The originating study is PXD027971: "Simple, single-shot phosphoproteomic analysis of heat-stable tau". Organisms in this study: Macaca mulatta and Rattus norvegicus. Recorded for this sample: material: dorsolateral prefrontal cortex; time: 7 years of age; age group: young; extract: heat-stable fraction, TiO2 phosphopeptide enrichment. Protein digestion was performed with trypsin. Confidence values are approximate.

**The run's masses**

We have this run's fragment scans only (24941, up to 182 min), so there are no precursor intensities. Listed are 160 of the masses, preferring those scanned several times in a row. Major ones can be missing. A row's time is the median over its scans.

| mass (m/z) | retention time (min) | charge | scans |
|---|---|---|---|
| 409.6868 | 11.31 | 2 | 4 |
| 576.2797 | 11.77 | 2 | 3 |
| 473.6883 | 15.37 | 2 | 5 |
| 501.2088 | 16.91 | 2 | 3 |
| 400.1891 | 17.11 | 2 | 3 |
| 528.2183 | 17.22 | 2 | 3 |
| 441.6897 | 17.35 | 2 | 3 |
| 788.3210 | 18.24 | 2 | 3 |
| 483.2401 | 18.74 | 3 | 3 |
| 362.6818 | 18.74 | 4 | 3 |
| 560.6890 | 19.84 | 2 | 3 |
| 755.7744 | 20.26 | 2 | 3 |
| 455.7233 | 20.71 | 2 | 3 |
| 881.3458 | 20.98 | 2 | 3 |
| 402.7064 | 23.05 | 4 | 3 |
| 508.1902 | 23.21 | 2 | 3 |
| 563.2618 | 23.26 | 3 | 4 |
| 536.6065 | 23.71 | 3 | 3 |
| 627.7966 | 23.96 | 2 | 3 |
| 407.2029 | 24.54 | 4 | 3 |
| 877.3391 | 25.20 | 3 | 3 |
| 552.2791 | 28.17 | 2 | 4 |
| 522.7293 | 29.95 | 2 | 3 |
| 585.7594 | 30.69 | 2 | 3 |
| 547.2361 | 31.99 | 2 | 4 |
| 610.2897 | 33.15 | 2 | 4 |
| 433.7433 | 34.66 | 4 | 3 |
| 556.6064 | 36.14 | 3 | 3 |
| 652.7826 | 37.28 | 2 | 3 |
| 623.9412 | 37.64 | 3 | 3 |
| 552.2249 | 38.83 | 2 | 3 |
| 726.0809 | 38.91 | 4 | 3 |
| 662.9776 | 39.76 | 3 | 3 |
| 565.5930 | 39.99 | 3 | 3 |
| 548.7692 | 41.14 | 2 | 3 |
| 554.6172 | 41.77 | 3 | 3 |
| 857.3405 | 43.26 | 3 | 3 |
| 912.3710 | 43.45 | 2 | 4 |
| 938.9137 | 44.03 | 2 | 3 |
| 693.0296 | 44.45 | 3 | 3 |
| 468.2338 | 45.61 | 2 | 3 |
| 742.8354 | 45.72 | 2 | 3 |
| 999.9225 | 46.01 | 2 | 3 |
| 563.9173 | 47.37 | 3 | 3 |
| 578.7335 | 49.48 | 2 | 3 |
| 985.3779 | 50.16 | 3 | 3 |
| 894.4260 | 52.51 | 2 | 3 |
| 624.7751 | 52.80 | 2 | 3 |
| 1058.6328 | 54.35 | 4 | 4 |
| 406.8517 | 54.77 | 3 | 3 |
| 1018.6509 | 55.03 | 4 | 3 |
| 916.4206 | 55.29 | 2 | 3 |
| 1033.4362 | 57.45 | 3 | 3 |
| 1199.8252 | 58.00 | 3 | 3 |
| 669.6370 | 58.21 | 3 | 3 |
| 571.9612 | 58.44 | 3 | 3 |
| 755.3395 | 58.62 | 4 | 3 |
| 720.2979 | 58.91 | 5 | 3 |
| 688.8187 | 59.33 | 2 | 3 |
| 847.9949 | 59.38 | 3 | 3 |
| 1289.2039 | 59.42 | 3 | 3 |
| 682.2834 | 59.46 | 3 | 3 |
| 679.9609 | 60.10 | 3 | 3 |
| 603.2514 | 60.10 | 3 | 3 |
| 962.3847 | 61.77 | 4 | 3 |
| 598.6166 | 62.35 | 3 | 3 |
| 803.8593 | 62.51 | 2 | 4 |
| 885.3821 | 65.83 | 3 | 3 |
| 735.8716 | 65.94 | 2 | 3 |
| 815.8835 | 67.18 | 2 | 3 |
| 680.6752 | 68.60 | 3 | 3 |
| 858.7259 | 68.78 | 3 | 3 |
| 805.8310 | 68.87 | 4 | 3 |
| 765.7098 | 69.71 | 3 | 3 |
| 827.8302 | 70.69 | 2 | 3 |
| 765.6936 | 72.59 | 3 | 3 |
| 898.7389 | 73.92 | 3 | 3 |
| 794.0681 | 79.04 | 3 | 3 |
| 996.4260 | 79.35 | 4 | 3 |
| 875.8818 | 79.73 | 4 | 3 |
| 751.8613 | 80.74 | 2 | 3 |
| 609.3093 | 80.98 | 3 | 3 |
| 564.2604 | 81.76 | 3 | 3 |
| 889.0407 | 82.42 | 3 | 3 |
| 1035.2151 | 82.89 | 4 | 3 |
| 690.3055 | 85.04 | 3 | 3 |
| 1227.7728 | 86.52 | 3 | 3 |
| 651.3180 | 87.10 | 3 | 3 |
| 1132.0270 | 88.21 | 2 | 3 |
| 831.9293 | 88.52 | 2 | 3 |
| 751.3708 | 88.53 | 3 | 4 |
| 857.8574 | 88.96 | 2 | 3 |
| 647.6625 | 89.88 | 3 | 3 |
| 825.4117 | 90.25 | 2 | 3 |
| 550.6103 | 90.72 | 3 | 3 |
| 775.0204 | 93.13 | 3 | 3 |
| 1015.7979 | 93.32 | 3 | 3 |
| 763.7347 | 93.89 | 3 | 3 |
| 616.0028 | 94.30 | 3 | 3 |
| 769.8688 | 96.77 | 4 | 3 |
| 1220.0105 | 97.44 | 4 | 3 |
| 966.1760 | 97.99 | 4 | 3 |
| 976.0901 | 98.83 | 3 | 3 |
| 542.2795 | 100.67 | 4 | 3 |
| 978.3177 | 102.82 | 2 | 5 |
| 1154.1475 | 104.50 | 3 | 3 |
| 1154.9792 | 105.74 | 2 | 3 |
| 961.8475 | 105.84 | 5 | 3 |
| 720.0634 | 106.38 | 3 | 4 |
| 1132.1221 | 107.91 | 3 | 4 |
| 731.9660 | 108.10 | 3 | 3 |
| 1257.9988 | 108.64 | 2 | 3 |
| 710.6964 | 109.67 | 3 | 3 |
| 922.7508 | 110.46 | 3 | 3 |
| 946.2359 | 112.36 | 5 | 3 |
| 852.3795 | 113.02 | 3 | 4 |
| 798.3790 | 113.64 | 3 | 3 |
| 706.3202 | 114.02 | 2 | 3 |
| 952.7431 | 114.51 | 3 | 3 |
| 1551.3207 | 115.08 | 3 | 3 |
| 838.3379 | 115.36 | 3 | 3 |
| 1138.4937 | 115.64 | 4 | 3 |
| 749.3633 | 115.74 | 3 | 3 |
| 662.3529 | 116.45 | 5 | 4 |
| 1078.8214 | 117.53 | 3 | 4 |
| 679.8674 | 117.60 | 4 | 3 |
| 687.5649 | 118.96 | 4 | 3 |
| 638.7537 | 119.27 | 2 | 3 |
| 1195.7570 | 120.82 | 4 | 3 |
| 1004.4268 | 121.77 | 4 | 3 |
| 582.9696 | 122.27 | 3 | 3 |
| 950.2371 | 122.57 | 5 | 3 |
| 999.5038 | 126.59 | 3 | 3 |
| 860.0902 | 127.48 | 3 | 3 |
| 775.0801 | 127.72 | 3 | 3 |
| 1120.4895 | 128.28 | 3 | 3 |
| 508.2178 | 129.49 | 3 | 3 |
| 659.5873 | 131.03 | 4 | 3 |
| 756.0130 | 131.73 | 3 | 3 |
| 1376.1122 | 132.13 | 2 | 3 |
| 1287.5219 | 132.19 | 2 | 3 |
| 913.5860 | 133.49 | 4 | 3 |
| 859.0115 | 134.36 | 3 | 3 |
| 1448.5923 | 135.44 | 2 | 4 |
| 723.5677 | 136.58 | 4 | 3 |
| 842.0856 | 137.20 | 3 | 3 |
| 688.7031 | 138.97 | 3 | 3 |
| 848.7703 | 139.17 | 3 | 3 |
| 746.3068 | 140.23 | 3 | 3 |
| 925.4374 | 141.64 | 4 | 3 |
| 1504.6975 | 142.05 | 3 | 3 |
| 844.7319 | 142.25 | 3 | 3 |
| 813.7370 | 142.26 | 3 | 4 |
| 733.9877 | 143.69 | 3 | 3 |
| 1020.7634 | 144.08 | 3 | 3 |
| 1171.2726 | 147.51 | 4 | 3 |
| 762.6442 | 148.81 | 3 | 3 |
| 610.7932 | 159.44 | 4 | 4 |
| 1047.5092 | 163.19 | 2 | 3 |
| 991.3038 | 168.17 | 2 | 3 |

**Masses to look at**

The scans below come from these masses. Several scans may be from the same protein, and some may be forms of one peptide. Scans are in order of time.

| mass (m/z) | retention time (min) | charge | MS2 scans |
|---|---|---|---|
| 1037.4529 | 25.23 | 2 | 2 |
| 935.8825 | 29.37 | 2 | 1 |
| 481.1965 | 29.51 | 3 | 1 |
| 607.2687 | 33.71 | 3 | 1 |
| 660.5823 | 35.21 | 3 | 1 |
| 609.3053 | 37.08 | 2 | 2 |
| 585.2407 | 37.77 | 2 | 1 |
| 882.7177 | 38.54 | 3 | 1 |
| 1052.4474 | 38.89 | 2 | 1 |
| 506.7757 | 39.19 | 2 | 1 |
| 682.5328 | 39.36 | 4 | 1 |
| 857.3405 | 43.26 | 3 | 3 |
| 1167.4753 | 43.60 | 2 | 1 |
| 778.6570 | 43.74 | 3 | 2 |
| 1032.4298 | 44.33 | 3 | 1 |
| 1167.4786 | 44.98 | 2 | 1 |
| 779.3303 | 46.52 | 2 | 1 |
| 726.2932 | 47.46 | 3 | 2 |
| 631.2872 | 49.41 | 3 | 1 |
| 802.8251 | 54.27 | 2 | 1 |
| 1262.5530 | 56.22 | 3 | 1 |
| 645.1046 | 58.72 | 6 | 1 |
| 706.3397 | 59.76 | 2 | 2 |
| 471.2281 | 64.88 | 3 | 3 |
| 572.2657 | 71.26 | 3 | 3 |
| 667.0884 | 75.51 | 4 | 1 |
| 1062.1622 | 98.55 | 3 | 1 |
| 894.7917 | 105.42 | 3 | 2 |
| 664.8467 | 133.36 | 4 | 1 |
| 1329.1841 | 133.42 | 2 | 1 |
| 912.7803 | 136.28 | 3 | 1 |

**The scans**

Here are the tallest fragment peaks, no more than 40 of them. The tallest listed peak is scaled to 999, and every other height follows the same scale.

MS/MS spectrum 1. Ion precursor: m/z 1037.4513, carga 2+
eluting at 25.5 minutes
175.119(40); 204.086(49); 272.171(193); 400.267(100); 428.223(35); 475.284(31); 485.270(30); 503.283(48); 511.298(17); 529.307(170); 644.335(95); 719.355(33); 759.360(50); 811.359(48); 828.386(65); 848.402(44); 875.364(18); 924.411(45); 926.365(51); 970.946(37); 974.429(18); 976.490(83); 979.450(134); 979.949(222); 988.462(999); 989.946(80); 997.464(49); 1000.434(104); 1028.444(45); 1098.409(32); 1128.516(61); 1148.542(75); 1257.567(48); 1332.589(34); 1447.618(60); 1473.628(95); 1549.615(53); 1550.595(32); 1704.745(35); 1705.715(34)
Ion assignments: 175.119 -> y1 | 272.171 -> y2 | 400.267 -> y3 | 529.307 -> y4 | 644.335 -> y5 | 759.360 -> y6 | 926.365 -> y7 | 1098.409 -> y9 | 503.283 -> b5 | 719.355 -> b7 | 848.402 -> b8 | 976.490 -> b9 | 1148.542 -> b11 | 511.298 -> y4-H2O | 828.386 -> y7-H3PO4 | 1000.434 -> y9-H3PO4 | 1128.516 -> y10-H3PO4 | 1257.567 -> y11-H3PO4 | 924.411 -> y17-H3PO4^2 | 485.270 -> b5-H2O | 1332.589 -> b13-H3PO4 | 1447.618 -> b14-H3PO4 | 1704.745 -> b16-H3PO4 | 475.284 -> a5 | 988.462 -> p-H3PO4^2 | 1028.444 -> p-H2O^2
What it could be:
1. KSSSISEEKGDS(+79.97)DDEKPR, 99%

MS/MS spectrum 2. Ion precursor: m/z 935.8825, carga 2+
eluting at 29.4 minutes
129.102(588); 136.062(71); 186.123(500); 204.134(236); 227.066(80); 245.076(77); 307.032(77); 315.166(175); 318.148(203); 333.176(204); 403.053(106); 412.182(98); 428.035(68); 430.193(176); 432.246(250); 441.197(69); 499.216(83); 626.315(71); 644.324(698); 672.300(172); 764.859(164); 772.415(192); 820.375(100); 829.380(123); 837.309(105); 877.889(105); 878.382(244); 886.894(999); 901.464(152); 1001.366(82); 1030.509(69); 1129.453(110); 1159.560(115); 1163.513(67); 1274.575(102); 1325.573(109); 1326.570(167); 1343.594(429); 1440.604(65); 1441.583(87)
Ion assignments: 204.134 -> y2 | 333.176 -> y3 | 432.246 -> y4 | 644.324 -> y6 | 772.415 -> y7 | 901.464 -> y8 | 1030.509 -> y9 | 1159.560 -> y10 | 1274.575 -> y11 | 1441.583 -> y12 | 878.382 -> y15^2 | 245.076 -> b2 | 430.193 -> b4 | 129.102 -> y1-H2O | 186.123 -> y2-H2O | 315.166 -> y3-H2O | 626.315 -> y6-H2O | 1343.594 -> y12-H3PO4 | 672.300 -> y12-H3PO4^2 | 764.859 -> y14-H3PO4^2 | 829.380 -> y15-H3PO4^2 | 227.066 -> b2-H2O | 412.182 -> b4-H2O | 499.216 -> b5-H3PO4 | 1001.366 -> b9-H3PO4 | 1129.453 -> b10-H3PO4 | 1440.604 -> b13-H3PO4 | 886.894 -> p-H3PO4^2 | 441.197 -> int(PDVE)
What it could be:
1. DEGKS(+79.97)DEEEKPDVEGK, 99%

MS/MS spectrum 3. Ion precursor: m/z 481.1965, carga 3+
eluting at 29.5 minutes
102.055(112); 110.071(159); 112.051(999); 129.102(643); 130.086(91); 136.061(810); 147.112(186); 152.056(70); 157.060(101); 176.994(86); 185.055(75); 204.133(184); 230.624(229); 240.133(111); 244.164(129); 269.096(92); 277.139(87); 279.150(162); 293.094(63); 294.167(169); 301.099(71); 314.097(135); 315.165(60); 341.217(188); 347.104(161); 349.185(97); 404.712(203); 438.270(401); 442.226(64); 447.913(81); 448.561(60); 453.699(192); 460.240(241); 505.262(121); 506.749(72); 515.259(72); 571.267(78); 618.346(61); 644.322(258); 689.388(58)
Ion assignments: 147.112 -> y1 | 204.133 -> y2 | 644.322 -> y6 | 129.102 -> y1-H2O | 130.086 -> y1-NH3 | 315.165 -> y3-H2O | 442.226 -> y8-H2O^2 | 506.749 -> y9-H2O^2 | 571.267 -> y10-H2O^2 | 185.055 -> b2-H3PO4 | 314.097 -> b3-H3PO4 | 102.055 -> imm. E
What it could be:
1. S(+79.97)DEEEKPDVEGK, 90%

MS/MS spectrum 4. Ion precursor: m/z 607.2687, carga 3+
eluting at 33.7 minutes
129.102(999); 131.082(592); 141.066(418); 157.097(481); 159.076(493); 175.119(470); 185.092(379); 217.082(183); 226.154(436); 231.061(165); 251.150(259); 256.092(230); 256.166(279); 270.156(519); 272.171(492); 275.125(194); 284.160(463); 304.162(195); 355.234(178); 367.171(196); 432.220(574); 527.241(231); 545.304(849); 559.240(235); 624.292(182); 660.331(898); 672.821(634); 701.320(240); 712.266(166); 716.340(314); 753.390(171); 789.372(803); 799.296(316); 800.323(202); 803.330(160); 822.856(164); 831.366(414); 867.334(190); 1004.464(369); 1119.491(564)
Ion assignments: 175.119 -> y1 | 304.162 -> y2 | 432.220 -> y3 | 545.304 -> y4 | 660.331 -> y5 | 789.372 -> y6 | 1004.464 -> y8 | 1119.491 -> y9 | 624.292 -> y10^2 | 672.821 -> y11^2 | 716.340 -> y12^2 | 831.366 -> y14^2 | 159.076 -> b2 | 822.856 -> y14-NH3^2 | 141.066 -> b2-H2O | 256.092 -> b3-H2O | 131.082 -> a2 | 157.097 -> int(SP-CO) | 185.092 -> int(SP) | 217.082 -> int(TD) | 226.154 -> int(PK) | 231.061 -> int(DD)
What it could be:
1. GTDDSPKDSQEDLQER, 99%

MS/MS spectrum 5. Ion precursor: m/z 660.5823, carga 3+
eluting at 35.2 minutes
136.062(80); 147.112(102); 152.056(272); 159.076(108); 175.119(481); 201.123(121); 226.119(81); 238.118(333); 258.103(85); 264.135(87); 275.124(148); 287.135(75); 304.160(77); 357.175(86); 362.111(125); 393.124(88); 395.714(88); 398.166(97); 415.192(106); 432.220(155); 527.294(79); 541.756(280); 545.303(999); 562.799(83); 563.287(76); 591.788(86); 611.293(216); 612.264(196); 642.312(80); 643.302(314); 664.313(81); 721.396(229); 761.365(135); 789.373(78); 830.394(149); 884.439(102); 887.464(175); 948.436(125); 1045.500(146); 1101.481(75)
Against scan 4, this peptide measures about 159.94 Da heavier. The peaks in common include scan 4's b2, y1, y2, y3, y4 and y6.
Ion assignments: 175.119 -> y1 | 304.160 -> y2 | 432.220 -> y3 | 545.303 -> y4 | 789.373 -> y6 | 159.076 -> b2 | 287.135 -> y2-NH3 | 415.192 -> y3-NH3 | 527.294 -> y4-H2O | 643.302 -> y5-NH3 | 1101.481 -> y9-H3PO4 | 357.175 -> int(DLQ)
What it could be:
1. GTDDS(+79.97)PKDS(+79.97)QEDLQER, 90%

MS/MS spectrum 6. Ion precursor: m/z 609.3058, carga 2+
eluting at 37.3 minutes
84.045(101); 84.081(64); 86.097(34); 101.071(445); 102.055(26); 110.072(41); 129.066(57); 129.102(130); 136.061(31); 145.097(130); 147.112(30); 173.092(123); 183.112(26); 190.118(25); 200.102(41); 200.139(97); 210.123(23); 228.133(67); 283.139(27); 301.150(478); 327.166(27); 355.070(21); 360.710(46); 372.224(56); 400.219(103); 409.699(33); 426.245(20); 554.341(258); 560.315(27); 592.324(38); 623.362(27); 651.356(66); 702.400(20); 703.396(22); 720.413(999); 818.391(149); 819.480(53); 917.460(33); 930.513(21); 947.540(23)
Ion assignments: 147.112 -> y1 | 554.341 -> y5 | 818.391 -> y7 | 409.699 -> y7^2 | 917.460 -> y8 | 173.092 -> b2 | 301.150 -> b3 | 400.219 -> b4 | 129.102 -> y1-H2O | 623.362 -> y6-H3PO4 | 720.413 -> y7-H3PO4 | 360.710 -> y7-H3PO4^2 | 819.480 -> y8-H3PO4 | 947.540 -> y9-H3PO4 | 283.139 -> b3-H2O | 145.097 -> a2 | 372.224 -> a4 | 560.315 -> p-H3PO4^2 | 200.102 -> int(AQ) | 200.139 -> int(QV-CO) | 228.133 -> int(QV) | 84.045 -> imm. Q-NH3 | 84.081 -> imm. K-NH3 | 101.071 -> imm. Q
What it could be:
1. TAQVPS(+79.97)PPRGK, 99%

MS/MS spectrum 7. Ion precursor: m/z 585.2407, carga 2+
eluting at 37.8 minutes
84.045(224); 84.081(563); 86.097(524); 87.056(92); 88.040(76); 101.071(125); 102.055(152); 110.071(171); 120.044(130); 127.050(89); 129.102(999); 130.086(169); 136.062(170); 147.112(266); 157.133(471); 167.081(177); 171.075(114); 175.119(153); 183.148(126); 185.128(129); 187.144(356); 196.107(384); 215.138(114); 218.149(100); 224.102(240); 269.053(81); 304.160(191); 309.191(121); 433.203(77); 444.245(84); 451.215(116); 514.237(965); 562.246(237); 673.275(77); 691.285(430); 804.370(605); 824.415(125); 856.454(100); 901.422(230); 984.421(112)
Ion assignments: 175.119 -> y1 | 304.160 -> y2 | 433.203 -> y3 | 562.246 -> y4 | 691.285 -> y5 | 804.370 -> y6 | 901.422 -> y7 | 451.215 -> y7^2 | 269.053 -> b2 | 673.275 -> y5-H2O | 171.075 -> b2-H3PO4 | 84.045 -> imm. E-H2O | 86.097 -> imm. L/I | 102.055 -> imm. E
What it could be:
1. TS(+79.97)PLEEEER, 90%
2. T(+79.97)SPLEEEER, 5%
The peaks do not settle the modification site.

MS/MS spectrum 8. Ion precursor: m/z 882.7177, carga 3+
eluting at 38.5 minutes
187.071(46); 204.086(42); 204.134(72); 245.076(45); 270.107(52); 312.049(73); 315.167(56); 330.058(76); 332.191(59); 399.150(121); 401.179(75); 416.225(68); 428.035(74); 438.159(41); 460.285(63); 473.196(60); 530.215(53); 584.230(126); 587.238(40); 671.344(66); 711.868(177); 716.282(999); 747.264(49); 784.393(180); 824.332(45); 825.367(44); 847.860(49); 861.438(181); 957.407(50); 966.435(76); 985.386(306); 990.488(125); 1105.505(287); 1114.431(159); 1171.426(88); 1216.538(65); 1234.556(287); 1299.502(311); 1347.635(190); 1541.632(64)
Ion assignments: 204.134 -> y2 | 332.191 -> y3 | 460.285 -> y4 | 861.438 -> y8 | 990.488 -> y9 | 1105.505 -> y10 | 1234.556 -> y11 | 1347.635 -> y12 | 401.179 -> b3 | 530.215 -> b4 | 587.238 -> b5 | 716.282 -> b6 | 985.386 -> b9 | 1114.431 -> b10 | 1299.502 -> b12 | 1541.632 -> b14 | 315.167 -> y3-NH3 | 1216.538 -> y11-H2O | 957.407 -> y18-NH3^2 | 187.071 -> int(EG) | 245.076 -> int(ED) | 270.107 -> int(PGD) | 399.150 -> int(EPGD) | 584.230 -> int(PGDEGQ)
What it could be:
1. REDEGEPGDEGQLEDEGSQEKQGK, 99%

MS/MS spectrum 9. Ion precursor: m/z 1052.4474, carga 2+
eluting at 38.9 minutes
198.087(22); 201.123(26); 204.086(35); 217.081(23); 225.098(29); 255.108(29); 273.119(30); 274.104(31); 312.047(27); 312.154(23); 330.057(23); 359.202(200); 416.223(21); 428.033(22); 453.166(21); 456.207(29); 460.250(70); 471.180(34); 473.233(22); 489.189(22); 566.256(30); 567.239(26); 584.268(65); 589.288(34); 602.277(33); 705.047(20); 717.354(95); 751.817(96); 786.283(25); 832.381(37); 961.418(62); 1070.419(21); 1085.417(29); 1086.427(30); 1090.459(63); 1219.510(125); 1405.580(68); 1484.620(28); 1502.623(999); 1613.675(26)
Ion assignments: 359.202 -> y3 | 460.250 -> y4 | 589.288 -> y5 | 717.354 -> y6 | 832.381 -> y7 | 961.418 -> y8 | 1090.459 -> y9 | 1219.510 -> y10 | 1405.580 -> y12 | 1502.623 -> y13 | 751.817 -> y13^2 | 201.123 -> b2 | 602.277 -> b6 | 1484.620 -> y13-H2O | 1613.675 -> y14-NH3 | 312.154 -> b3-H2O | 456.207 -> b5-H2O | 584.268 -> b6-H2O | 217.081 -> int(SE) | 255.108 -> int(GSQ-H2O) | 273.119 -> int(GSQ) | 274.104 -> int(SEG)
What it could be:
1. LSEGSQPGEEEEDQETPSR, 99%

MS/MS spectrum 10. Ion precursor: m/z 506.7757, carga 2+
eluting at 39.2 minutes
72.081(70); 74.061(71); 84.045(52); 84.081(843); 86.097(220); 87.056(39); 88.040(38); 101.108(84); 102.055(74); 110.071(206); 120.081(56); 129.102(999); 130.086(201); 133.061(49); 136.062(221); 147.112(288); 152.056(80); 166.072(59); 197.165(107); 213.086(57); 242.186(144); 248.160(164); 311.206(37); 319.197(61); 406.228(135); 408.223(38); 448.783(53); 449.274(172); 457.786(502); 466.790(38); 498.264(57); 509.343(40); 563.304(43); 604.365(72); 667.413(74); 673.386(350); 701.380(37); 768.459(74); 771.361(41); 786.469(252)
Ion assignments: 147.112 -> y1 | 248.160 -> y2 | 319.197 -> y3 | 406.228 -> y4 | 604.365 -> y6 | 771.361 -> y7 | 242.186 -> b2 | 129.102 -> y1-H2O | 130.086 -> y1-NH3 | 673.386 -> y7-H3PO4 | 786.469 -> y8-H3PO4 | 311.206 -> b3-H3PO4 | 509.343 -> b5-H3PO4 | 667.413 -> b7-H3PO4 | 768.459 -> b8-H3PO4 | 101.108 -> a1 | 457.786 -> p-H3PO4^2 | 498.264 -> p-NH3^2 | 72.081 -> imm. V | 74.061 -> imm. T | 84.081 -> imm. K-NH3 | 86.097 -> imm. L/I
What it could be:
1. KIS(+79.97)VVSATK, 99%

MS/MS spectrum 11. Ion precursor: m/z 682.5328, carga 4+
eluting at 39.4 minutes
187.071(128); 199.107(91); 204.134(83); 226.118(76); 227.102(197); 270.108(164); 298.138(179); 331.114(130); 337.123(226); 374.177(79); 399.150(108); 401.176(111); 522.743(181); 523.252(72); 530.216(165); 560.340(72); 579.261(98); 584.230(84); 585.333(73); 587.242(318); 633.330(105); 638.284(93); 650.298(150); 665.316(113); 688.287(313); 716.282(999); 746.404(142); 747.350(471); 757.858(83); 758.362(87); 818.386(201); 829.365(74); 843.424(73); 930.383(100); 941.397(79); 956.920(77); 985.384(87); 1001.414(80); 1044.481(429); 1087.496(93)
Ion assignments: 204.134 -> y2 | 941.397 -> y8 | 401.176 -> b3 | 530.216 -> b4 | 587.242 -> b5 | 716.282 -> b6 | 985.384 -> b9 | 843.424 -> y8-H3PO4 | 1087.496 -> y10-H3PO4 | 584.230 -> y10-H2O^2 | 665.316 -> y12-H3PO4^2 | 757.858 -> y14-H3PO4^2 | 956.920 -> y18-H3PO4^2 | 688.287 -> a6 | 270.108 -> int(PGD) | 399.150 -> int(EPGD) | 758.362 -> y14-H3PO4^2 M+1
What it could be:
1. REDEGEPGDEGQLEDEGS(+79.97)QEKQGK selected as M+1, 90%

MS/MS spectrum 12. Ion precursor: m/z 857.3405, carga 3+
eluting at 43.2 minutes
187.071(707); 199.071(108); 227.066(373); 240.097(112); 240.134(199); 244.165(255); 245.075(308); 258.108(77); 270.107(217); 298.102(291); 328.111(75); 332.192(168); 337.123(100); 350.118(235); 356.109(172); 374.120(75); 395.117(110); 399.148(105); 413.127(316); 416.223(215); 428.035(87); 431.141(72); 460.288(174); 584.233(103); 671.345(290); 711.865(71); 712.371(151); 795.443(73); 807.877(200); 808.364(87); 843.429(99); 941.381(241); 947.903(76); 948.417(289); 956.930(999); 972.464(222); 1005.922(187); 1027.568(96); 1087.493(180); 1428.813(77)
Ion assignments: 332.192 -> y3 | 460.288 -> y4 | 1005.922 -> y18^2 | 245.075 -> b2 | 374.120 -> b3 | 431.141 -> b4 | 843.429 -> y8-H3PO4 | 972.464 -> y9-H3PO4 | 1087.493 -> y10-H3PO4 | 584.233 -> y10-H2O^2 | 956.930 -> y18-H3PO4^2 | 227.066 -> b2-H2O | 356.109 -> b3-H2O | 413.127 -> b4-H2O | 187.071 -> int(EG) | 240.097 -> int(QE-H2O) | 258.108 -> int(QE) | 270.107 -> int(PGD) | 399.148 -> int(EPGD)
What it could be:
1. EDEGEPGDEGQLEDEGS(+79.97)QEKQGK, 90%

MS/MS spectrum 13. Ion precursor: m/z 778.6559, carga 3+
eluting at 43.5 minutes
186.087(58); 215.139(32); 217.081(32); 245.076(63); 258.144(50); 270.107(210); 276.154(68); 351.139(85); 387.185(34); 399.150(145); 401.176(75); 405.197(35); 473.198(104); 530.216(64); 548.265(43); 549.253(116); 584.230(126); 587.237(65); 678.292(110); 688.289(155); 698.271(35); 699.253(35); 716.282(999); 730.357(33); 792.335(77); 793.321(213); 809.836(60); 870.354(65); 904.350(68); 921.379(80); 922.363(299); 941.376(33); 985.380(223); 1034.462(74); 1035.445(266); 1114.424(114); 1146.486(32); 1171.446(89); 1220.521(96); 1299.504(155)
Relative to scan 8, the neutral mass is about 312.19 Da lighter. Shared peaks include that scan's b3, b4, b5, b6, b9, b10 and b12. Shifted by that mass: that scan's y8 to 549.253 (y5 here), y9 to 678.292 (y6 here), y10 to 793.321 (y7 here), y11 to 922.363 (y8 here), y12 to 1035.445 (y9 here).
Ion assignments: 276.154 -> y2 | 405.197 -> y3 | 549.253 -> y5 | 678.292 -> y6 | 793.321 -> y7 | 922.363 -> y8 | 1035.445 -> y9 | 1220.521 -> y11 | 809.836 -> y15^2 | 401.176 -> b3 | 530.216 -> b4 | 587.237 -> b5 | 716.282 -> b6 | 870.354 -> b8 | 985.380 -> b9 | 1114.424 -> b10 | 1171.446 -> b11 | 1299.504 -> b12 | 258.144 -> y2-H2O | 387.185 -> y3-H2O | 904.350 -> y8-H2O | 1146.486 -> y10-NH3 | 698.271 -> b6-H2O | 699.253 -> b6-NH3 | 688.289 -> a6 | 186.087 -> int(GQ) | 217.081 -> int(SQ(+0.98)) | 245.076 -> int(ED) | 270.107 -> int(PGD) | 399.150 -> int(EPGD) | 584.230 -> int(PGDEGQ)
What it could be:
1. REDEGEPGDEGQLEDEGSQ(+0.98)EK, 98%

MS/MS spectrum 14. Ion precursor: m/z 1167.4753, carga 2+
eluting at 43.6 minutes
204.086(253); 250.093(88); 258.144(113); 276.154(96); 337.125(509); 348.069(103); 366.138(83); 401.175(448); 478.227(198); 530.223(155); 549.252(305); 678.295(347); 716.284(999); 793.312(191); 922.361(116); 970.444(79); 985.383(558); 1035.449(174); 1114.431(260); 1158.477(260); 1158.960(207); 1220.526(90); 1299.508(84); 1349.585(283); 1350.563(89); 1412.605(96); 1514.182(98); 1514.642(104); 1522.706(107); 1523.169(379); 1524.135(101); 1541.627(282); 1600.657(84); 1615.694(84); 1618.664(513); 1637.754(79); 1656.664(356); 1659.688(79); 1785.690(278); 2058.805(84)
The same neutral mass as scan 13, at another charge and at about the same time. Recurring here: that scan's b12, y2, y5, y6, y7, y8, y9 and y11.
Ion assignments: 276.154 -> y2 | 549.252 -> y5 | 678.295 -> y6 | 793.312 -> y7 | 922.361 -> y8 | 1035.449 -> y9 | 1220.526 -> y11 | 1349.585 -> y12 | 1618.664 -> y15 | 401.175 -> b3 | 530.223 -> b4 | 716.284 -> b6 | 985.383 -> b9 | 1114.431 -> b10 | 1299.508 -> b12 | 1412.605 -> b13 | 1541.627 -> b14 | 1656.664 -> b15 | 1785.690 -> b16 | 2058.805 -> b19 | 258.144 -> y2-H2O | 1600.657 -> y15-H2O | 1158.477 -> p-H2O^2 | 1158.960 -> p-NH3^2
What it could be:
1. REDEGEPGDEGQLEDEGSQ(+0.98)EK, 95%

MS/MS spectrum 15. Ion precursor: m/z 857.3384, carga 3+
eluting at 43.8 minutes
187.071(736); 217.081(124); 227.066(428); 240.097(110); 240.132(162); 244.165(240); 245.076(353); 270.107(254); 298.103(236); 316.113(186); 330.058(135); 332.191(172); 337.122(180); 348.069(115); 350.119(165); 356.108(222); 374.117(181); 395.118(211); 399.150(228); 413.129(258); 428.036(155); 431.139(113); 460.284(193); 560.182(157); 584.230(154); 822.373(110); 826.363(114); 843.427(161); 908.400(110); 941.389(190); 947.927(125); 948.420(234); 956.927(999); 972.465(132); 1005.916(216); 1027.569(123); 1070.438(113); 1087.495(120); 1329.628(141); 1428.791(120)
Same precursor as scan 12. Shared peaks include scan 12's b2, b3, b4, y3, y4 and y18^2.
Ion assignments: 332.191 -> y3 | 460.284 -> y4 | 1070.438 -> y9 | 1005.916 -> y18^2 | 245.076 -> b2 | 374.117 -> b3 | 431.139 -> b4 | 560.182 -> b5 | 843.427 -> y8-H3PO4 | 972.465 -> y9-H3PO4 | 1087.495 -> y10-H3PO4 | 584.230 -> y10-H2O^2 | 1329.628 -> y12-H3PO4 | 822.373 -> y15-H3PO4^2 | 908.400 -> y17-H3PO4^2 | 956.927 -> y18-H3PO4^2 | 227.066 -> b2-H2O | 356.108 -> b3-H2O | 413.129 -> b4-H2O | 217.081 -> a2 | 187.071 -> int(EG) | 270.107 -> int(PGD) | 298.103 -> int(EGE-H2O) | 316.113 -> int(EGE) | 399.150 -> int(EPGD)
What it could be:
1. EDEGEPGDEGQLEDEGS(+79.97)QEKQGK, 99%

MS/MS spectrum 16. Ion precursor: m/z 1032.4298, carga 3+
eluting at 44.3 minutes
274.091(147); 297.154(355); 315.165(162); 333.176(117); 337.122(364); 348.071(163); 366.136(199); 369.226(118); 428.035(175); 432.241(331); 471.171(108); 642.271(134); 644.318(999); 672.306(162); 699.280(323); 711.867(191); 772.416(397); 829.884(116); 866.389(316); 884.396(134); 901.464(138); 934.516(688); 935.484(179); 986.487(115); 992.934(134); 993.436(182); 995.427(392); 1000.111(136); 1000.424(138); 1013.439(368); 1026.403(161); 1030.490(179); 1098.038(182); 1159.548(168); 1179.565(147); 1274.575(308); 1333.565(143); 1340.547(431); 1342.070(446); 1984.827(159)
Against scan 2, this peptide measures about 1224.52 Da heavier. Shared peaks include that scan's y3, y4, y6, y7, y8, y9, y10 and y11.
Ion assignments: 333.176 -> y3 | 432.241 -> y4 | 644.318 -> y6 | 772.416 -> y7 | 901.464 -> y8 | 1030.490 -> y9 | 1159.548 -> y10 | 1274.575 -> y11 | 315.165 -> b3 | 884.396 -> b8 | 1013.439 -> b9 | 1340.547 -> b12 | 672.306 -> y12-H3PO4^2 | 1984.827 -> y18-H3PO4 | 992.934 -> y18-H3PO4^2 | 1342.070 -> y24-H3PO4^2 | 297.154 -> b3-H2O | 866.389 -> b8-H2O | 995.427 -> b9-H2O | 471.171 -> int(PEDE) | 642.271 -> int(PDDEGK) | 699.280 -> int(PEDEVE) | 993.436 -> y18-H3PO4^2 M+1
What it could be:
1. EGKPEDEVEPDDEGKS(+79.97)DEEEKPDVEGK, 99%

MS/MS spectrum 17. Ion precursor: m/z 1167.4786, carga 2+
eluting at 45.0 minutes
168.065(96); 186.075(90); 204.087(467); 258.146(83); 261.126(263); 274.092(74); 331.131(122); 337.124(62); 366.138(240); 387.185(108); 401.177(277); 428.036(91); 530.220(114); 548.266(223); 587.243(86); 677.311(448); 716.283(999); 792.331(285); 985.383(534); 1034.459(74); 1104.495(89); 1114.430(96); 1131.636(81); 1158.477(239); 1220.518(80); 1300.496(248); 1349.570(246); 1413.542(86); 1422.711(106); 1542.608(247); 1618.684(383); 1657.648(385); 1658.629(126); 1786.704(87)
Same neutral mass as scan 13, in a different charge state, but 2 min later. A modification may sit on another residue here, which would move the fragments between the two sites. The peaks in common include scan 13's b3, b4, b5, b6, b9, b10 and y11.
Ion assignments: 548.266 -> y5 | 677.311 -> y6 | 792.331 -> y7 | 1034.459 -> y9 | 1220.518 -> y11 | 1349.570 -> y12 | 1618.684 -> y15 | 401.177 -> b3 | 530.220 -> b4 | 587.243 -> b5 | 716.283 -> b6 | 985.383 -> b9 | 1114.430 -> b10 | 1300.496 -> b12 | 1542.608 -> b14 | 1657.648 -> b15 | 1786.704 -> b16 | 258.146 -> y2-H2O | 387.185 -> y3-NH3 | 1158.477 -> p-H2O^2
What it could be:
1. REDEGEPGDEGQ(+0.98)LEDEGSQEK, 98%

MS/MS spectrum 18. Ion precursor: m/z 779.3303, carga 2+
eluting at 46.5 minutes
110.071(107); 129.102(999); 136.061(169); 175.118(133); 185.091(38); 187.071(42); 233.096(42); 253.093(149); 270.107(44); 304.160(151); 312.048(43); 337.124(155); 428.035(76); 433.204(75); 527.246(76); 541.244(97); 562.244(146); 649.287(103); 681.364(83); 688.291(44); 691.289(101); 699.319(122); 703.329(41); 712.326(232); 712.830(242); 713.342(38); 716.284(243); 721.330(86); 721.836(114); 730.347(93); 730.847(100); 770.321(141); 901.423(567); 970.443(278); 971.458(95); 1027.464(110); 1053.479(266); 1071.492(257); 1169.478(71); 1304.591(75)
Compared with scan 7, this peptide measures about 388.18 Da heavier. Recurring here: that scan's y1, y2, y3, y4, y5 and y7.
Ion assignments: 175.118 -> y1 | 304.160 -> y2 | 433.204 -> y3 | 562.244 -> y4 | 691.289 -> y5 | 901.423 -> y7 | 1169.478 -> y9 | 649.287 -> y10^2 | 970.443 -> y8-H3PO4 | 1071.492 -> y9-H3PO4 | 1027.464 -> b9-H3PO4 | 233.096 -> a2 | 730.347 -> p-H3PO4^2 | 770.321 -> p-H2O^2 | 730.847 -> p-H3PO4^2 M+1
What it could be:
1. EMKTS(+79.97)PLEEEER, 98%

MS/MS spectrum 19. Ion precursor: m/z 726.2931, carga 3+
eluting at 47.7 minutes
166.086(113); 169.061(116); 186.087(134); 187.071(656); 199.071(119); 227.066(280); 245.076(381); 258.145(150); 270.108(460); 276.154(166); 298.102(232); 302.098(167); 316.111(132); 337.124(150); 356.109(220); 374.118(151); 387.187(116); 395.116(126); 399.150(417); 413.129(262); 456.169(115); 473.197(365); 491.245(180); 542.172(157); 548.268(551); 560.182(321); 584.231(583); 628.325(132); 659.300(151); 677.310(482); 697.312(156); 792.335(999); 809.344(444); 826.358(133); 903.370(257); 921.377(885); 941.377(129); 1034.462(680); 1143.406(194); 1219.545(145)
Compared with scan 17, the neutral mass is about 157.09 Da lighter. The peaks in common include that scan's y5, y6, y7 and y9. Shifted by that mass: that scan's b12 to 1143.406 (b11 here).
Ion assignments: 276.154 -> y2 | 491.245 -> y4 | 548.268 -> y5 | 677.310 -> y6 | 792.335 -> y7 | 921.377 -> y8 | 1034.462 -> y9 | 1219.545 -> y11 | 809.344 -> y15^2 | 245.076 -> b2 | 374.118 -> b3 | 560.182 -> b5 | 1143.406 -> b11 | 258.145 -> y2-H2O | 387.187 -> y3-NH3 | 659.300 -> y6-H2O | 903.370 -> y8-H2O | 227.066 -> b2-H2O | 356.109 -> b3-H2O | 413.129 -> b4-H2O | 542.172 -> b5-H2O | 169.061 -> int(EG-H2O) | 186.087 -> int(GQ) | 187.071 -> int(EG) | 270.108 -> int(PGD) | 298.102 -> int(EGE-H2O) | 302.098 -> int(DEG) | 316.111 -> int(EGE) | 399.150 -> int(EPGD) | 456.169 -> int(PGDEG) | 584.231 -> int(PGDEGQ)
What it could be:
1. EDEGEPGDEGQLEDEGSQEK, 99%

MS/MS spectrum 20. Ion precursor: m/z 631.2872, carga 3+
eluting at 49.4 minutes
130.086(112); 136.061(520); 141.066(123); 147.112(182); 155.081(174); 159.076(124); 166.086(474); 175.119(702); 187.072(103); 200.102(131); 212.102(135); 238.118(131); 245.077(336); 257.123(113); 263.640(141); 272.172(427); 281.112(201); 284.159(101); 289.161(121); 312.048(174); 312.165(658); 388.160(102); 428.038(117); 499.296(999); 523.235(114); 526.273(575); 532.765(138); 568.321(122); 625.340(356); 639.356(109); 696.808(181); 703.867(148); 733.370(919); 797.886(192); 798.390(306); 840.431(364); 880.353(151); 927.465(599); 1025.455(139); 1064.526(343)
Ion assignments: 175.119 -> y1 | 289.161 -> y2 | 499.296 -> y4 | 200.102 -> b3 | 257.123 -> b4 | 388.160 -> b5 | 568.321 -> y5-H3PO4 | 639.356 -> y6-H3PO4 | 840.431 -> y8-H3PO4 | 927.465 -> y9-H3PO4 | 1064.526 -> y10-H3PO4 | 532.765 -> y10-H3PO4^2 | 797.886 -> y15-H3PO4^2 | 798.390 -> y15-H3PO4^2 M+1
What it could be:
1. AGAGMITQHSSNAS(+79.97)PINR, 99%

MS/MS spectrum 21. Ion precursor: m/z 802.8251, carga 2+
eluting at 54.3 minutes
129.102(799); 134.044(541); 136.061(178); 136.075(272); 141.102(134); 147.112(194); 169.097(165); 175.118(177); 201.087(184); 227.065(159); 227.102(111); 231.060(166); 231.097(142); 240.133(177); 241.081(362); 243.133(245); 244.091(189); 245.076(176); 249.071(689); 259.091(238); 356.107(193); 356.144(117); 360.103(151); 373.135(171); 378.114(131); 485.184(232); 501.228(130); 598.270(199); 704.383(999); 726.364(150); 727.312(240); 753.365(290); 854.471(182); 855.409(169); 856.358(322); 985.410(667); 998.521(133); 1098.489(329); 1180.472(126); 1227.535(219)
Ion assignments: 134.044 -> y1 | 249.071 -> y2 | 378.114 -> y3 | 244.091 -> b3 | 373.135 -> b4 | 501.228 -> b5 | 856.358 -> b8 | 985.410 -> b9 | 1098.489 -> b10 | 1227.535 -> b11 | 231.060 -> y2-H2O | 360.103 -> y3-H2O | 356.144 -> int(PEE) | 485.184 -> int(PEEE) | 598.270 -> int(PEEEL) | 727.312 -> int(PEEELE)
What it could be:
1. GDAEKPEEELEEDD, 99%

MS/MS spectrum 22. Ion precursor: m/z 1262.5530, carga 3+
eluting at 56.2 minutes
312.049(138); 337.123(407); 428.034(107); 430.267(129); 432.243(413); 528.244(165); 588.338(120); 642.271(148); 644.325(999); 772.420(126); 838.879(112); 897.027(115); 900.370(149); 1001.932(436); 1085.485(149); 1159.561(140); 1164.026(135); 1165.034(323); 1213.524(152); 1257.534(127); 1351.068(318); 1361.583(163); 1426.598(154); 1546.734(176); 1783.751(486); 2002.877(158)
Relative to scan 16, the neutral mass is about 690.37 Da heavier. Recurring here: that scan's y4, y6, y7 and y10.
Ion assignments: 432.243 -> y4 | 644.325 -> y6 | 772.420 -> y7 | 1159.561 -> y10 | 1361.583 -> y12 | 1546.734 -> y14 | 2002.877 -> y18 | 1001.932 -> y18^2 | 1351.068 -> y24^2 | 528.244 -> b5 | 900.370 -> b8 | 1085.485 -> b10 | 1426.598 -> b13 | 1783.751 -> b16 | 1257.534 -> y11-NH3 | 642.271 -> int(PDDEGK)
What it could be:
1. NEGNLENEGKPEDEVEPDDEGKSDEEEKPDVEGK, 90%

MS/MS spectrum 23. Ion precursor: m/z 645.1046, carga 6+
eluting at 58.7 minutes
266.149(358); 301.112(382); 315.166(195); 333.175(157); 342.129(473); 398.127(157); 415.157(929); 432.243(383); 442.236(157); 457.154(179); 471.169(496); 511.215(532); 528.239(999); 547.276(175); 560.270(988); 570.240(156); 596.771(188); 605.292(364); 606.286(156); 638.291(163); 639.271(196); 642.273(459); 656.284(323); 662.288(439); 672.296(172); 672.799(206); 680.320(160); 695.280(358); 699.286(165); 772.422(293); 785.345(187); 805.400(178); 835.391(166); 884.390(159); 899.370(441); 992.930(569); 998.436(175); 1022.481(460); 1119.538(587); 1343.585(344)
Against scan 22, this peptide measures about 79.95 Da heavier. The peaks in common include that scan's b5, y4 and y7.
Ion assignments: 333.175 -> y3 | 432.243 -> y4 | 547.276 -> y5 | 772.422 -> y7 | 785.345 -> y13^2 | 301.112 -> b3 | 415.157 -> b4 | 528.239 -> b5 | 656.284 -> b12^2 | 998.436 -> b18^2 | 315.166 -> y3-H2O | 442.236 -> y8-H2O^2 | 1343.585 -> y12-H3PO4 | 672.296 -> y12-H3PO4^2 | 992.930 -> y18-H3PO4^2 | 398.127 -> b4-NH3 | 511.215 -> b5-NH3 | 639.271 -> b6-H2O | 642.273 -> p-NH3^6 | 342.129 -> int(PED) | 457.154 -> int(EPDD) | 471.169 -> int(PEDE) | 570.240 -> int(PEDEV) | 699.286 -> int(PEDEVE) | 672.799 -> y12-H3PO4^2 M+1
What it could be:
1. NEGNLENEGKPEDEVEPDDEGKS(+79.97)DEEEKPDVEGK, 90%

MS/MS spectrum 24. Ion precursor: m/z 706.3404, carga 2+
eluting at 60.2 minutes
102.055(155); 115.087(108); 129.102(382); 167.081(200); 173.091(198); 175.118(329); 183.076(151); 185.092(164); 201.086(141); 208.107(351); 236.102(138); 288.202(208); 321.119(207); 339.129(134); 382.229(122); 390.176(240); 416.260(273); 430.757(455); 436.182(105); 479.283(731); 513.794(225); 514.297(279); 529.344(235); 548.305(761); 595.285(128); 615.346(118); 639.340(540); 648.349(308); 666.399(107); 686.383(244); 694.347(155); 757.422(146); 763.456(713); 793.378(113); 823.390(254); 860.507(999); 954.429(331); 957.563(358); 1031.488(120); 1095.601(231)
Ion assignments: 175.118 -> y1 | 288.202 -> y2 | 416.260 -> y3 | 529.344 -> y4 | 666.399 -> y5 | 763.456 -> y6 | 382.229 -> y6^2 | 860.507 -> y7 | 430.757 -> y7^2 | 957.563 -> y8 | 479.283 -> y8^2 | 201.086 -> b2 | 513.794 -> y9-H3PO4^2 | 183.076 -> b2-H2O | 102.055 -> a1 | 173.091 -> a2 | 514.297 -> y9-H3PO4^2 M+1
What it could be:
1. EASS(+79.97)PPPHIQLR, 98%

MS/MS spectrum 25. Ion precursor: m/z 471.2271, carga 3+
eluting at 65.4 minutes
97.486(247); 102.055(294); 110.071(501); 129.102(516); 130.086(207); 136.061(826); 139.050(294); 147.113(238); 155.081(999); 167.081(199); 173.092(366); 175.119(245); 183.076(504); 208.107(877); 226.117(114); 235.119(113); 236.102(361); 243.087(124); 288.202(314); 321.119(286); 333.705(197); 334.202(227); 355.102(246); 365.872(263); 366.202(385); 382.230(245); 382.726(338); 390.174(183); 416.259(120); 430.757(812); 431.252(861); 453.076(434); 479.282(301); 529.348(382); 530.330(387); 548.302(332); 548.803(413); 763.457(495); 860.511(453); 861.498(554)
The same neutral mass as scan 24, in a different charge state, but 5 min later. Recurring here: scan 24's y2, y3, y4, y6, y6^2, y7, y7^2 and y8^2.
Ion assignments: 175.119 -> y1 | 288.202 -> y2 | 416.259 -> y3 | 529.348 -> y4 | 333.705 -> y5^2 | 763.457 -> y6 | 382.230 -> y6^2 | 860.511 -> y7 | 430.757 -> y7^2 | 479.282 -> y8^2 | 183.076 -> b2-H2O | 102.055 -> a1 | 173.092 -> a2 | 110.071 -> imm. H
What it could be:
1. EASS(+79.97)PPPHIQLR, 65%
2. EAS(+79.97)SPPPHIQLR, 30%
The peaks do not settle the modification site.

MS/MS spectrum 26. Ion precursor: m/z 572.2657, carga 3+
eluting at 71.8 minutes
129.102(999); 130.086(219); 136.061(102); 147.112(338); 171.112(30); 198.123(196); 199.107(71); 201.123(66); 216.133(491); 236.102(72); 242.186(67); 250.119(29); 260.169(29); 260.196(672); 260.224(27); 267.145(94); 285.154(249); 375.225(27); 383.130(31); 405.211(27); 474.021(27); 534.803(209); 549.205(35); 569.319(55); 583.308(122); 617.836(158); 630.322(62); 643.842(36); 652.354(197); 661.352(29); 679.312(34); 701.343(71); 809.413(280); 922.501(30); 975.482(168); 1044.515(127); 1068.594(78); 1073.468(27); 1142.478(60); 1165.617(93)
Ion assignments: 147.112 -> y1 | 260.196 -> y2 | 375.225 -> y3 | 1068.594 -> y9 | 534.803 -> y9^2 | 216.133 -> b2 | 383.130 -> b3 | 129.102 -> y1-H2O | 130.086 -> y1-NH3 | 242.186 -> y2-H2O | 569.319 -> y10-H3PO4^2 | 617.836 -> y11-H3PO4^2 | 701.343 -> y12-H3PO4^2 | 198.123 -> b2-H2O | 199.107 -> b2-NH3 | 285.154 -> b3-H3PO4 | 549.205 -> b5-H3PO4 | 679.312 -> b12-H3PO4^2
What it could be:
1. SKS(+79.97)PS(+79.97)PPRLTEDLK, 95%

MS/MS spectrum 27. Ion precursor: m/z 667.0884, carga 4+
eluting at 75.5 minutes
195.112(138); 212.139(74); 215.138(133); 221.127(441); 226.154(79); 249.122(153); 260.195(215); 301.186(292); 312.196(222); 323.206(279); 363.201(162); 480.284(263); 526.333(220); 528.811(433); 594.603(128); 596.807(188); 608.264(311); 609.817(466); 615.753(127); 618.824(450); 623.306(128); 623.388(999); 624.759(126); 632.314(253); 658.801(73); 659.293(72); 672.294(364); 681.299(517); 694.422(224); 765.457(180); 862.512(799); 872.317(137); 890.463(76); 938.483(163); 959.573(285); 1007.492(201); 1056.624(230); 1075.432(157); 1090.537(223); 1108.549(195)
Ion assignments: 301.186 -> y3 | 526.333 -> y5 | 623.388 -> y6 | 312.196 -> y6^2 | 694.422 -> y7 | 765.457 -> y8 | 862.512 -> y9 | 959.573 -> y10 | 480.284 -> y10^2 | 1056.624 -> y11 | 528.811 -> y11^2 | 249.122 -> b2 | 624.759 -> b12-H2O^2 | 221.127 -> a2 | 195.112 -> int(PP) | 215.138 -> int(TL) | 226.154 -> int(PK) | 323.206 -> int(PPK) | 363.201 -> int(PPPA)
What it could be:
1. FTPPAESGS(+79.97)PSKETLPPPAAPPKPGK, 55%
2. FTPPAES(+79.97)GSPSKETLPPPAAPPKPGK, 15%
3. FTPPAESGSPS(+79.97)KETLPPPAAPPKPGK, 10%
4. FTPPAESGSPSKET(+79.97)LPPPAAPPKPGK, 5%
The peaks do not settle the modification site.

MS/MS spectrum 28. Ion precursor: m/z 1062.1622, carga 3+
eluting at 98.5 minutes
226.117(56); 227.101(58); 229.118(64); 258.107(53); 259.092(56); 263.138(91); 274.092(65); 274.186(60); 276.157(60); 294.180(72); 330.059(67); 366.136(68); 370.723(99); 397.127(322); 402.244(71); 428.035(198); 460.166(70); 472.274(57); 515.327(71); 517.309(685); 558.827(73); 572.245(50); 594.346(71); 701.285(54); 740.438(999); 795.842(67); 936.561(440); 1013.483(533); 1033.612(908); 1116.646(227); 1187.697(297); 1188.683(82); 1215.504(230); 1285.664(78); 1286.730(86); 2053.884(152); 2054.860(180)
Ion assignments: 274.186 -> y2 | 402.244 -> y3 | 515.327 -> y4 | 740.438 -> y6 | 370.723 -> y6^2 | 936.561 -> y8 | 1033.612 -> y9 | 517.309 -> y9^2 | 1285.664 -> y11 | 1215.504 -> b11 | 1116.646 -> y10-H3PO4 | 558.827 -> y10-H3PO4^2 | 594.346 -> y11-H3PO4^2 | 460.166 -> b5-H2O | 2053.884 -> b20-H3PO4 | 226.117 -> int(PQ) | 229.118 -> int(EV) | 258.107 -> int(QE) | 294.180 -> int(PPV)
What it could be:
1. DSSTSYTETKDPSSGQEVAT(+79.97)PPVPQLQVR, 90%

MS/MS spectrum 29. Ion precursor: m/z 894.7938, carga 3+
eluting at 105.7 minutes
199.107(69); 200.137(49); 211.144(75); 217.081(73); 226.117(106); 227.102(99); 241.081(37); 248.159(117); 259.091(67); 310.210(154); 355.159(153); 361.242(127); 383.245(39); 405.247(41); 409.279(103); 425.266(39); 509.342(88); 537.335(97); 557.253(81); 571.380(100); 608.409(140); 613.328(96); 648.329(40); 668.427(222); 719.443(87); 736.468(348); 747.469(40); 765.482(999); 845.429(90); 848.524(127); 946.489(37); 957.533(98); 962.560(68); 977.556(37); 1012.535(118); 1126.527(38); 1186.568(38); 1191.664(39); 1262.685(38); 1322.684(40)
Ion assignments: 248.159 -> y2 | 361.242 -> y3 | 571.380 -> y5 | 668.427 -> y6 | 765.482 -> y7 | 383.245 -> y7^2 | 946.489 -> y8 | 200.137 -> b2 | 509.342 -> b5 | 608.409 -> b6 | 736.468 -> b7 | 962.560 -> b9 | 1191.664 -> b11 | 747.469 -> y7-H2O | 848.524 -> y8-H3PO4 | 977.556 -> y9-H3PO4 | 1186.568 -> y10-H2O | 1322.684 -> y12-H3PO4 | 719.443 -> b7-NH3 | 199.107 -> int(PE-CO) | 211.144 -> int(PL) | 217.081 -> int(SE) | 226.117 -> int(QP) | 227.102 -> int(PE) | 241.081 -> int(EE-H2O) | 259.091 -> int(EE) | 310.210 -> int(PLV) | 355.159 -> int(QPE) | 405.247 -> int(PPPL) | 409.279 -> int(PLVV) | 537.335 -> int(PLVVQ)
What it could be:
1. KAPLVVQPEQTASEEET(+79.97)PPPLLTK, 98%

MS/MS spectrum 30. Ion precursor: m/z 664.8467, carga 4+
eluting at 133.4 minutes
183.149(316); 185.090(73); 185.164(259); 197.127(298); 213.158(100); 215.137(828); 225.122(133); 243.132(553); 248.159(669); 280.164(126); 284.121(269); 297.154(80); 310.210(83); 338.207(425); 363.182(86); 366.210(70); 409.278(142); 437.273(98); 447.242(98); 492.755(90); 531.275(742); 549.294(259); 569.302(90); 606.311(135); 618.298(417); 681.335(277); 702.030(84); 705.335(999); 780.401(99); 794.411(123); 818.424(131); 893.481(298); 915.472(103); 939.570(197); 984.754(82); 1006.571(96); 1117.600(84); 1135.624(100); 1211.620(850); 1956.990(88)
Ion assignments: 248.159 -> y2 | 363.182 -> y3 | 531.275 -> y5 | 618.298 -> y6 | 705.335 -> y7 | 818.424 -> y8 | 915.472 -> y9 | 243.132 -> b2 | 492.755 -> y10-H3PO4^2 | 549.294 -> y11-H3PO4^2 | 1211.620 -> y13-H3PO4 | 606.311 -> y13-H3PO4^2 | 225.122 -> b2-H2O | 338.207 -> b3-H2O | 437.273 -> b4-H2O | 1117.600 -> b10-H2O | 215.137 -> a2 | 185.090 -> int(SP) | 185.164 -> int(LV-CO) | 213.158 -> int(LV) | 284.121 -> int(PAD)
What it could be:
1. ELLVSQHTVQLVGGLS(+79.97)PLSSPADTK, 99%

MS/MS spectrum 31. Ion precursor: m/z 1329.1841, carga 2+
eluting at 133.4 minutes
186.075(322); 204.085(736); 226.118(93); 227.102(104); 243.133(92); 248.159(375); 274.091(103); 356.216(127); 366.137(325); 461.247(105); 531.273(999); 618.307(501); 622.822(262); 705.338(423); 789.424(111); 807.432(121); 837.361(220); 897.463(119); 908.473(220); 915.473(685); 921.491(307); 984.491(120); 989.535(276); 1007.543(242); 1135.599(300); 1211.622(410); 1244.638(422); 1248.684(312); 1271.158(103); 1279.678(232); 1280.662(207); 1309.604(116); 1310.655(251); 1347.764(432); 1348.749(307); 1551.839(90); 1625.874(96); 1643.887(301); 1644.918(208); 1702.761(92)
Ion assignments: 248.159 -> y2 | 531.273 -> y5 | 618.307 -> y6 | 705.338 -> y7 | 915.473 -> y9 | 1309.604 -> y13 | 243.133 -> b2 | 356.216 -> b3 | 807.432 -> b7 | 908.473 -> b8 | 1007.543 -> b9 | 1135.599 -> b10 | 1248.684 -> b11 | 1347.764 -> b12 | 897.463 -> y9-H2O | 984.491 -> y10-H3PO4 | 1211.622 -> y13-H3PO4 | 1551.839 -> y16-H3PO4 | 789.424 -> b7-H2O | 989.535 -> b9-H2O | 1643.887 -> b16-H3PO4 | 1279.678 -> p-H3PO4^2
What it could be:
1. ELLVSQHTVQLVGGLS(+79.97)PLSSPADTK selected as M+1, 99%

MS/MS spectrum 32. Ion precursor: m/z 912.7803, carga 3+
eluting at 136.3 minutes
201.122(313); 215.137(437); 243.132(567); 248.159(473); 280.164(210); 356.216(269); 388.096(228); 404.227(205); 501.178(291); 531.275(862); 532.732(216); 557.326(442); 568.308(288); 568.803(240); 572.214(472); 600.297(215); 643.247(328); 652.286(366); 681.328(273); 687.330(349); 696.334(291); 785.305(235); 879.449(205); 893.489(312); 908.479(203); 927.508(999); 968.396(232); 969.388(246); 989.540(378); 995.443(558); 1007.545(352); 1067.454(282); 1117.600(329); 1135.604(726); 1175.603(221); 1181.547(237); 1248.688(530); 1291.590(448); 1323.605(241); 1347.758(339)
Against scan 30, the neutral mass is about 79.96 Da heavier. Shared peaks include that scan's b2, y2 and y5. Moved by the same mass: scan 30's y7 to 785.305, y9 to 995.443.
Ion assignments: 248.159 -> y2 | 531.275 -> y5 | 785.305 -> y7 | 995.443 -> y9 | 243.132 -> b2 | 356.216 -> b3 | 908.479 -> b8 | 1007.545 -> b9 | 1135.604 -> b10 | 568.308 -> b10^2 | 1248.688 -> b11 | 1347.758 -> b12 | 600.297 -> y6-H3PO4 | 687.330 -> y7-H3PO4 | 532.732 -> y10-H3PO4^2 | 1291.590 -> y13-H3PO4 | 989.540 -> b9-H2O | 1117.600 -> b10-H2O | 215.137 -> a2 | 201.122 -> int(TV)
What it could be:
1. ELLVSQHTVQLVGGLS(+79.97)PLSS(+79.97)PADTK, 95%

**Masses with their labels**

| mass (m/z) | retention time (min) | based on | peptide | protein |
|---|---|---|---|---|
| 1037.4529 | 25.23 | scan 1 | KSSSISEEKGDS(+79.97)DDEKPR | ACIN1 |
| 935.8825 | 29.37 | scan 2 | DEGKS(+79.97)DEEEKPDVEGK | TCEAL3 |
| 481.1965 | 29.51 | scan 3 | S(+79.97)DEEEKPDVEGK | TCEAL3 |
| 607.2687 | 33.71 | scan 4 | GTDDSPKDSQEDLQER | TCEAL3 |
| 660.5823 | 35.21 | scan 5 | GTDDS(+79.97)PKDS(+79.97)QEDLQER | TCEAL3 |
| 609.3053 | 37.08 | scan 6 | TAQVPS(+79.97)PPRGK | ACIN1 |
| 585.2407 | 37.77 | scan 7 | TS(+79.97)PLEEEER (site uncertain) | ACIN1 |
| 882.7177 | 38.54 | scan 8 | REDEGEPGDEGQLEDEGSQEKQGK | TCEAL3 |
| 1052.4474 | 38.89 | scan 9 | LSEGSQPGEEEEDQETPSR | ACIN1 |
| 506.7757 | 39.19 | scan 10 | KIS(+79.97)VVSATK | ACIN1 |
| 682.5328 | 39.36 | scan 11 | REDEGEPGDEGQLEDEGS(+79.97)QEKQGK selected as M+1 | TCEAL3 |
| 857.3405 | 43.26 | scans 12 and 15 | EDEGEPGDEGQLEDEGS(+79.97)QEKQGK | TCEAL3 |
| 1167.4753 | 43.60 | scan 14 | REDEGEPGDEGQLEDEGSQ(+0.98)EK | TCEAL3 |
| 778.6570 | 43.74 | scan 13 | REDEGEPGDEGQLEDEGSQ(+0.98)EK | TCEAL3 |
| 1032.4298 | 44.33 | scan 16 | EGKPEDEVEPDDEGKS(+79.97)DEEEKPDVEGK | TCEAL3 |
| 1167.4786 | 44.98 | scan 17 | REDEGEPGDEGQ(+0.98)LEDEGSQEK | TCEAL3 |
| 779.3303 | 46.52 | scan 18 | EMKTS(+79.97)PLEEEER | ACIN1 |
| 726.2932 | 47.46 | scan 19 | EDEGEPGDEGQLEDEGSQEK | TCEAL3 |
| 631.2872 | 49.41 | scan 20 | AGAGMITQHSSNAS(+79.97)PINR | SLTM |
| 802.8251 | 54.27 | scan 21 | GDAEKPEEELEEDD | TOMM22 |
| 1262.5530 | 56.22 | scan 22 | NEGNLENEGKPEDEVEPDDEGKSDEEEKPDVEGK | TCEAL3 |
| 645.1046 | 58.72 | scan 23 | NEGNLENEGKPEDEVEPDDEGKS(+79.97)DEEEKPDVEGK | TCEAL3 |
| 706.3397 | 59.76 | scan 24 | EASS(+79.97)PPPHIQLR | ACIN1 |
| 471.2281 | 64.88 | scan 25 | EASS(+79.97)PPPHIQLR (site uncertain) | ACIN1 |
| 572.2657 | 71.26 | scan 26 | SKS(+79.97)PS(+79.97)PPRLTEDLK | ACIN1 |
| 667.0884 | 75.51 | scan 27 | FTPPAESGS(+79.97)PSKETLPPPAAPPKPGK (site uncertain) | RAPH1 |
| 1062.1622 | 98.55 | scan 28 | DSSTSYTETKDPSSGQEVAT(+79.97)PPVPQLQVR | ACIN1 |
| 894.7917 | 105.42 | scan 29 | KAPLVVQPEQTASEEET(+79.97)PPPLLTK | ACIN1 |
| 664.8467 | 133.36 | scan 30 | ELLVSQHTVQLVGGLS(+79.97)PLSSPADTK | ACIN1 |
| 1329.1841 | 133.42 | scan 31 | ELLVSQHTVQLVGGLS(+79.97)PLSSPADTK selected as M+1 | ACIN1 |
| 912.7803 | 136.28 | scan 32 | ELLVSQHTVQLVGGLS(+79.97)PLSS(+79.97)PADTK | ACIN1 |

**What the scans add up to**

- Scans 1, 6, 7, 9, 10, 18, 24, 25, 26, 28, 29, 30, 31 and 32: 11 peptides of Apoptotic chromatin condensation inducer in the nucleus (ACIN1, A0A1D5QZ94). These scans cover residues 205-222, 239-257, 360-371, 383-432, 462-486, 662-690, 822-830 and 998-1008 of its 1340 residues.
- Scans 2, 3, 4, 5, 8, 11, 12, 13, 14, 15, 16, 17, 19, 22 and 23: 9 peptides of Transcription elongation factor A protein-like 3 (TCEAL3, H9FQJ4). These scans cover residues 8-41, 48-71 and 117-132 of its 200 residues.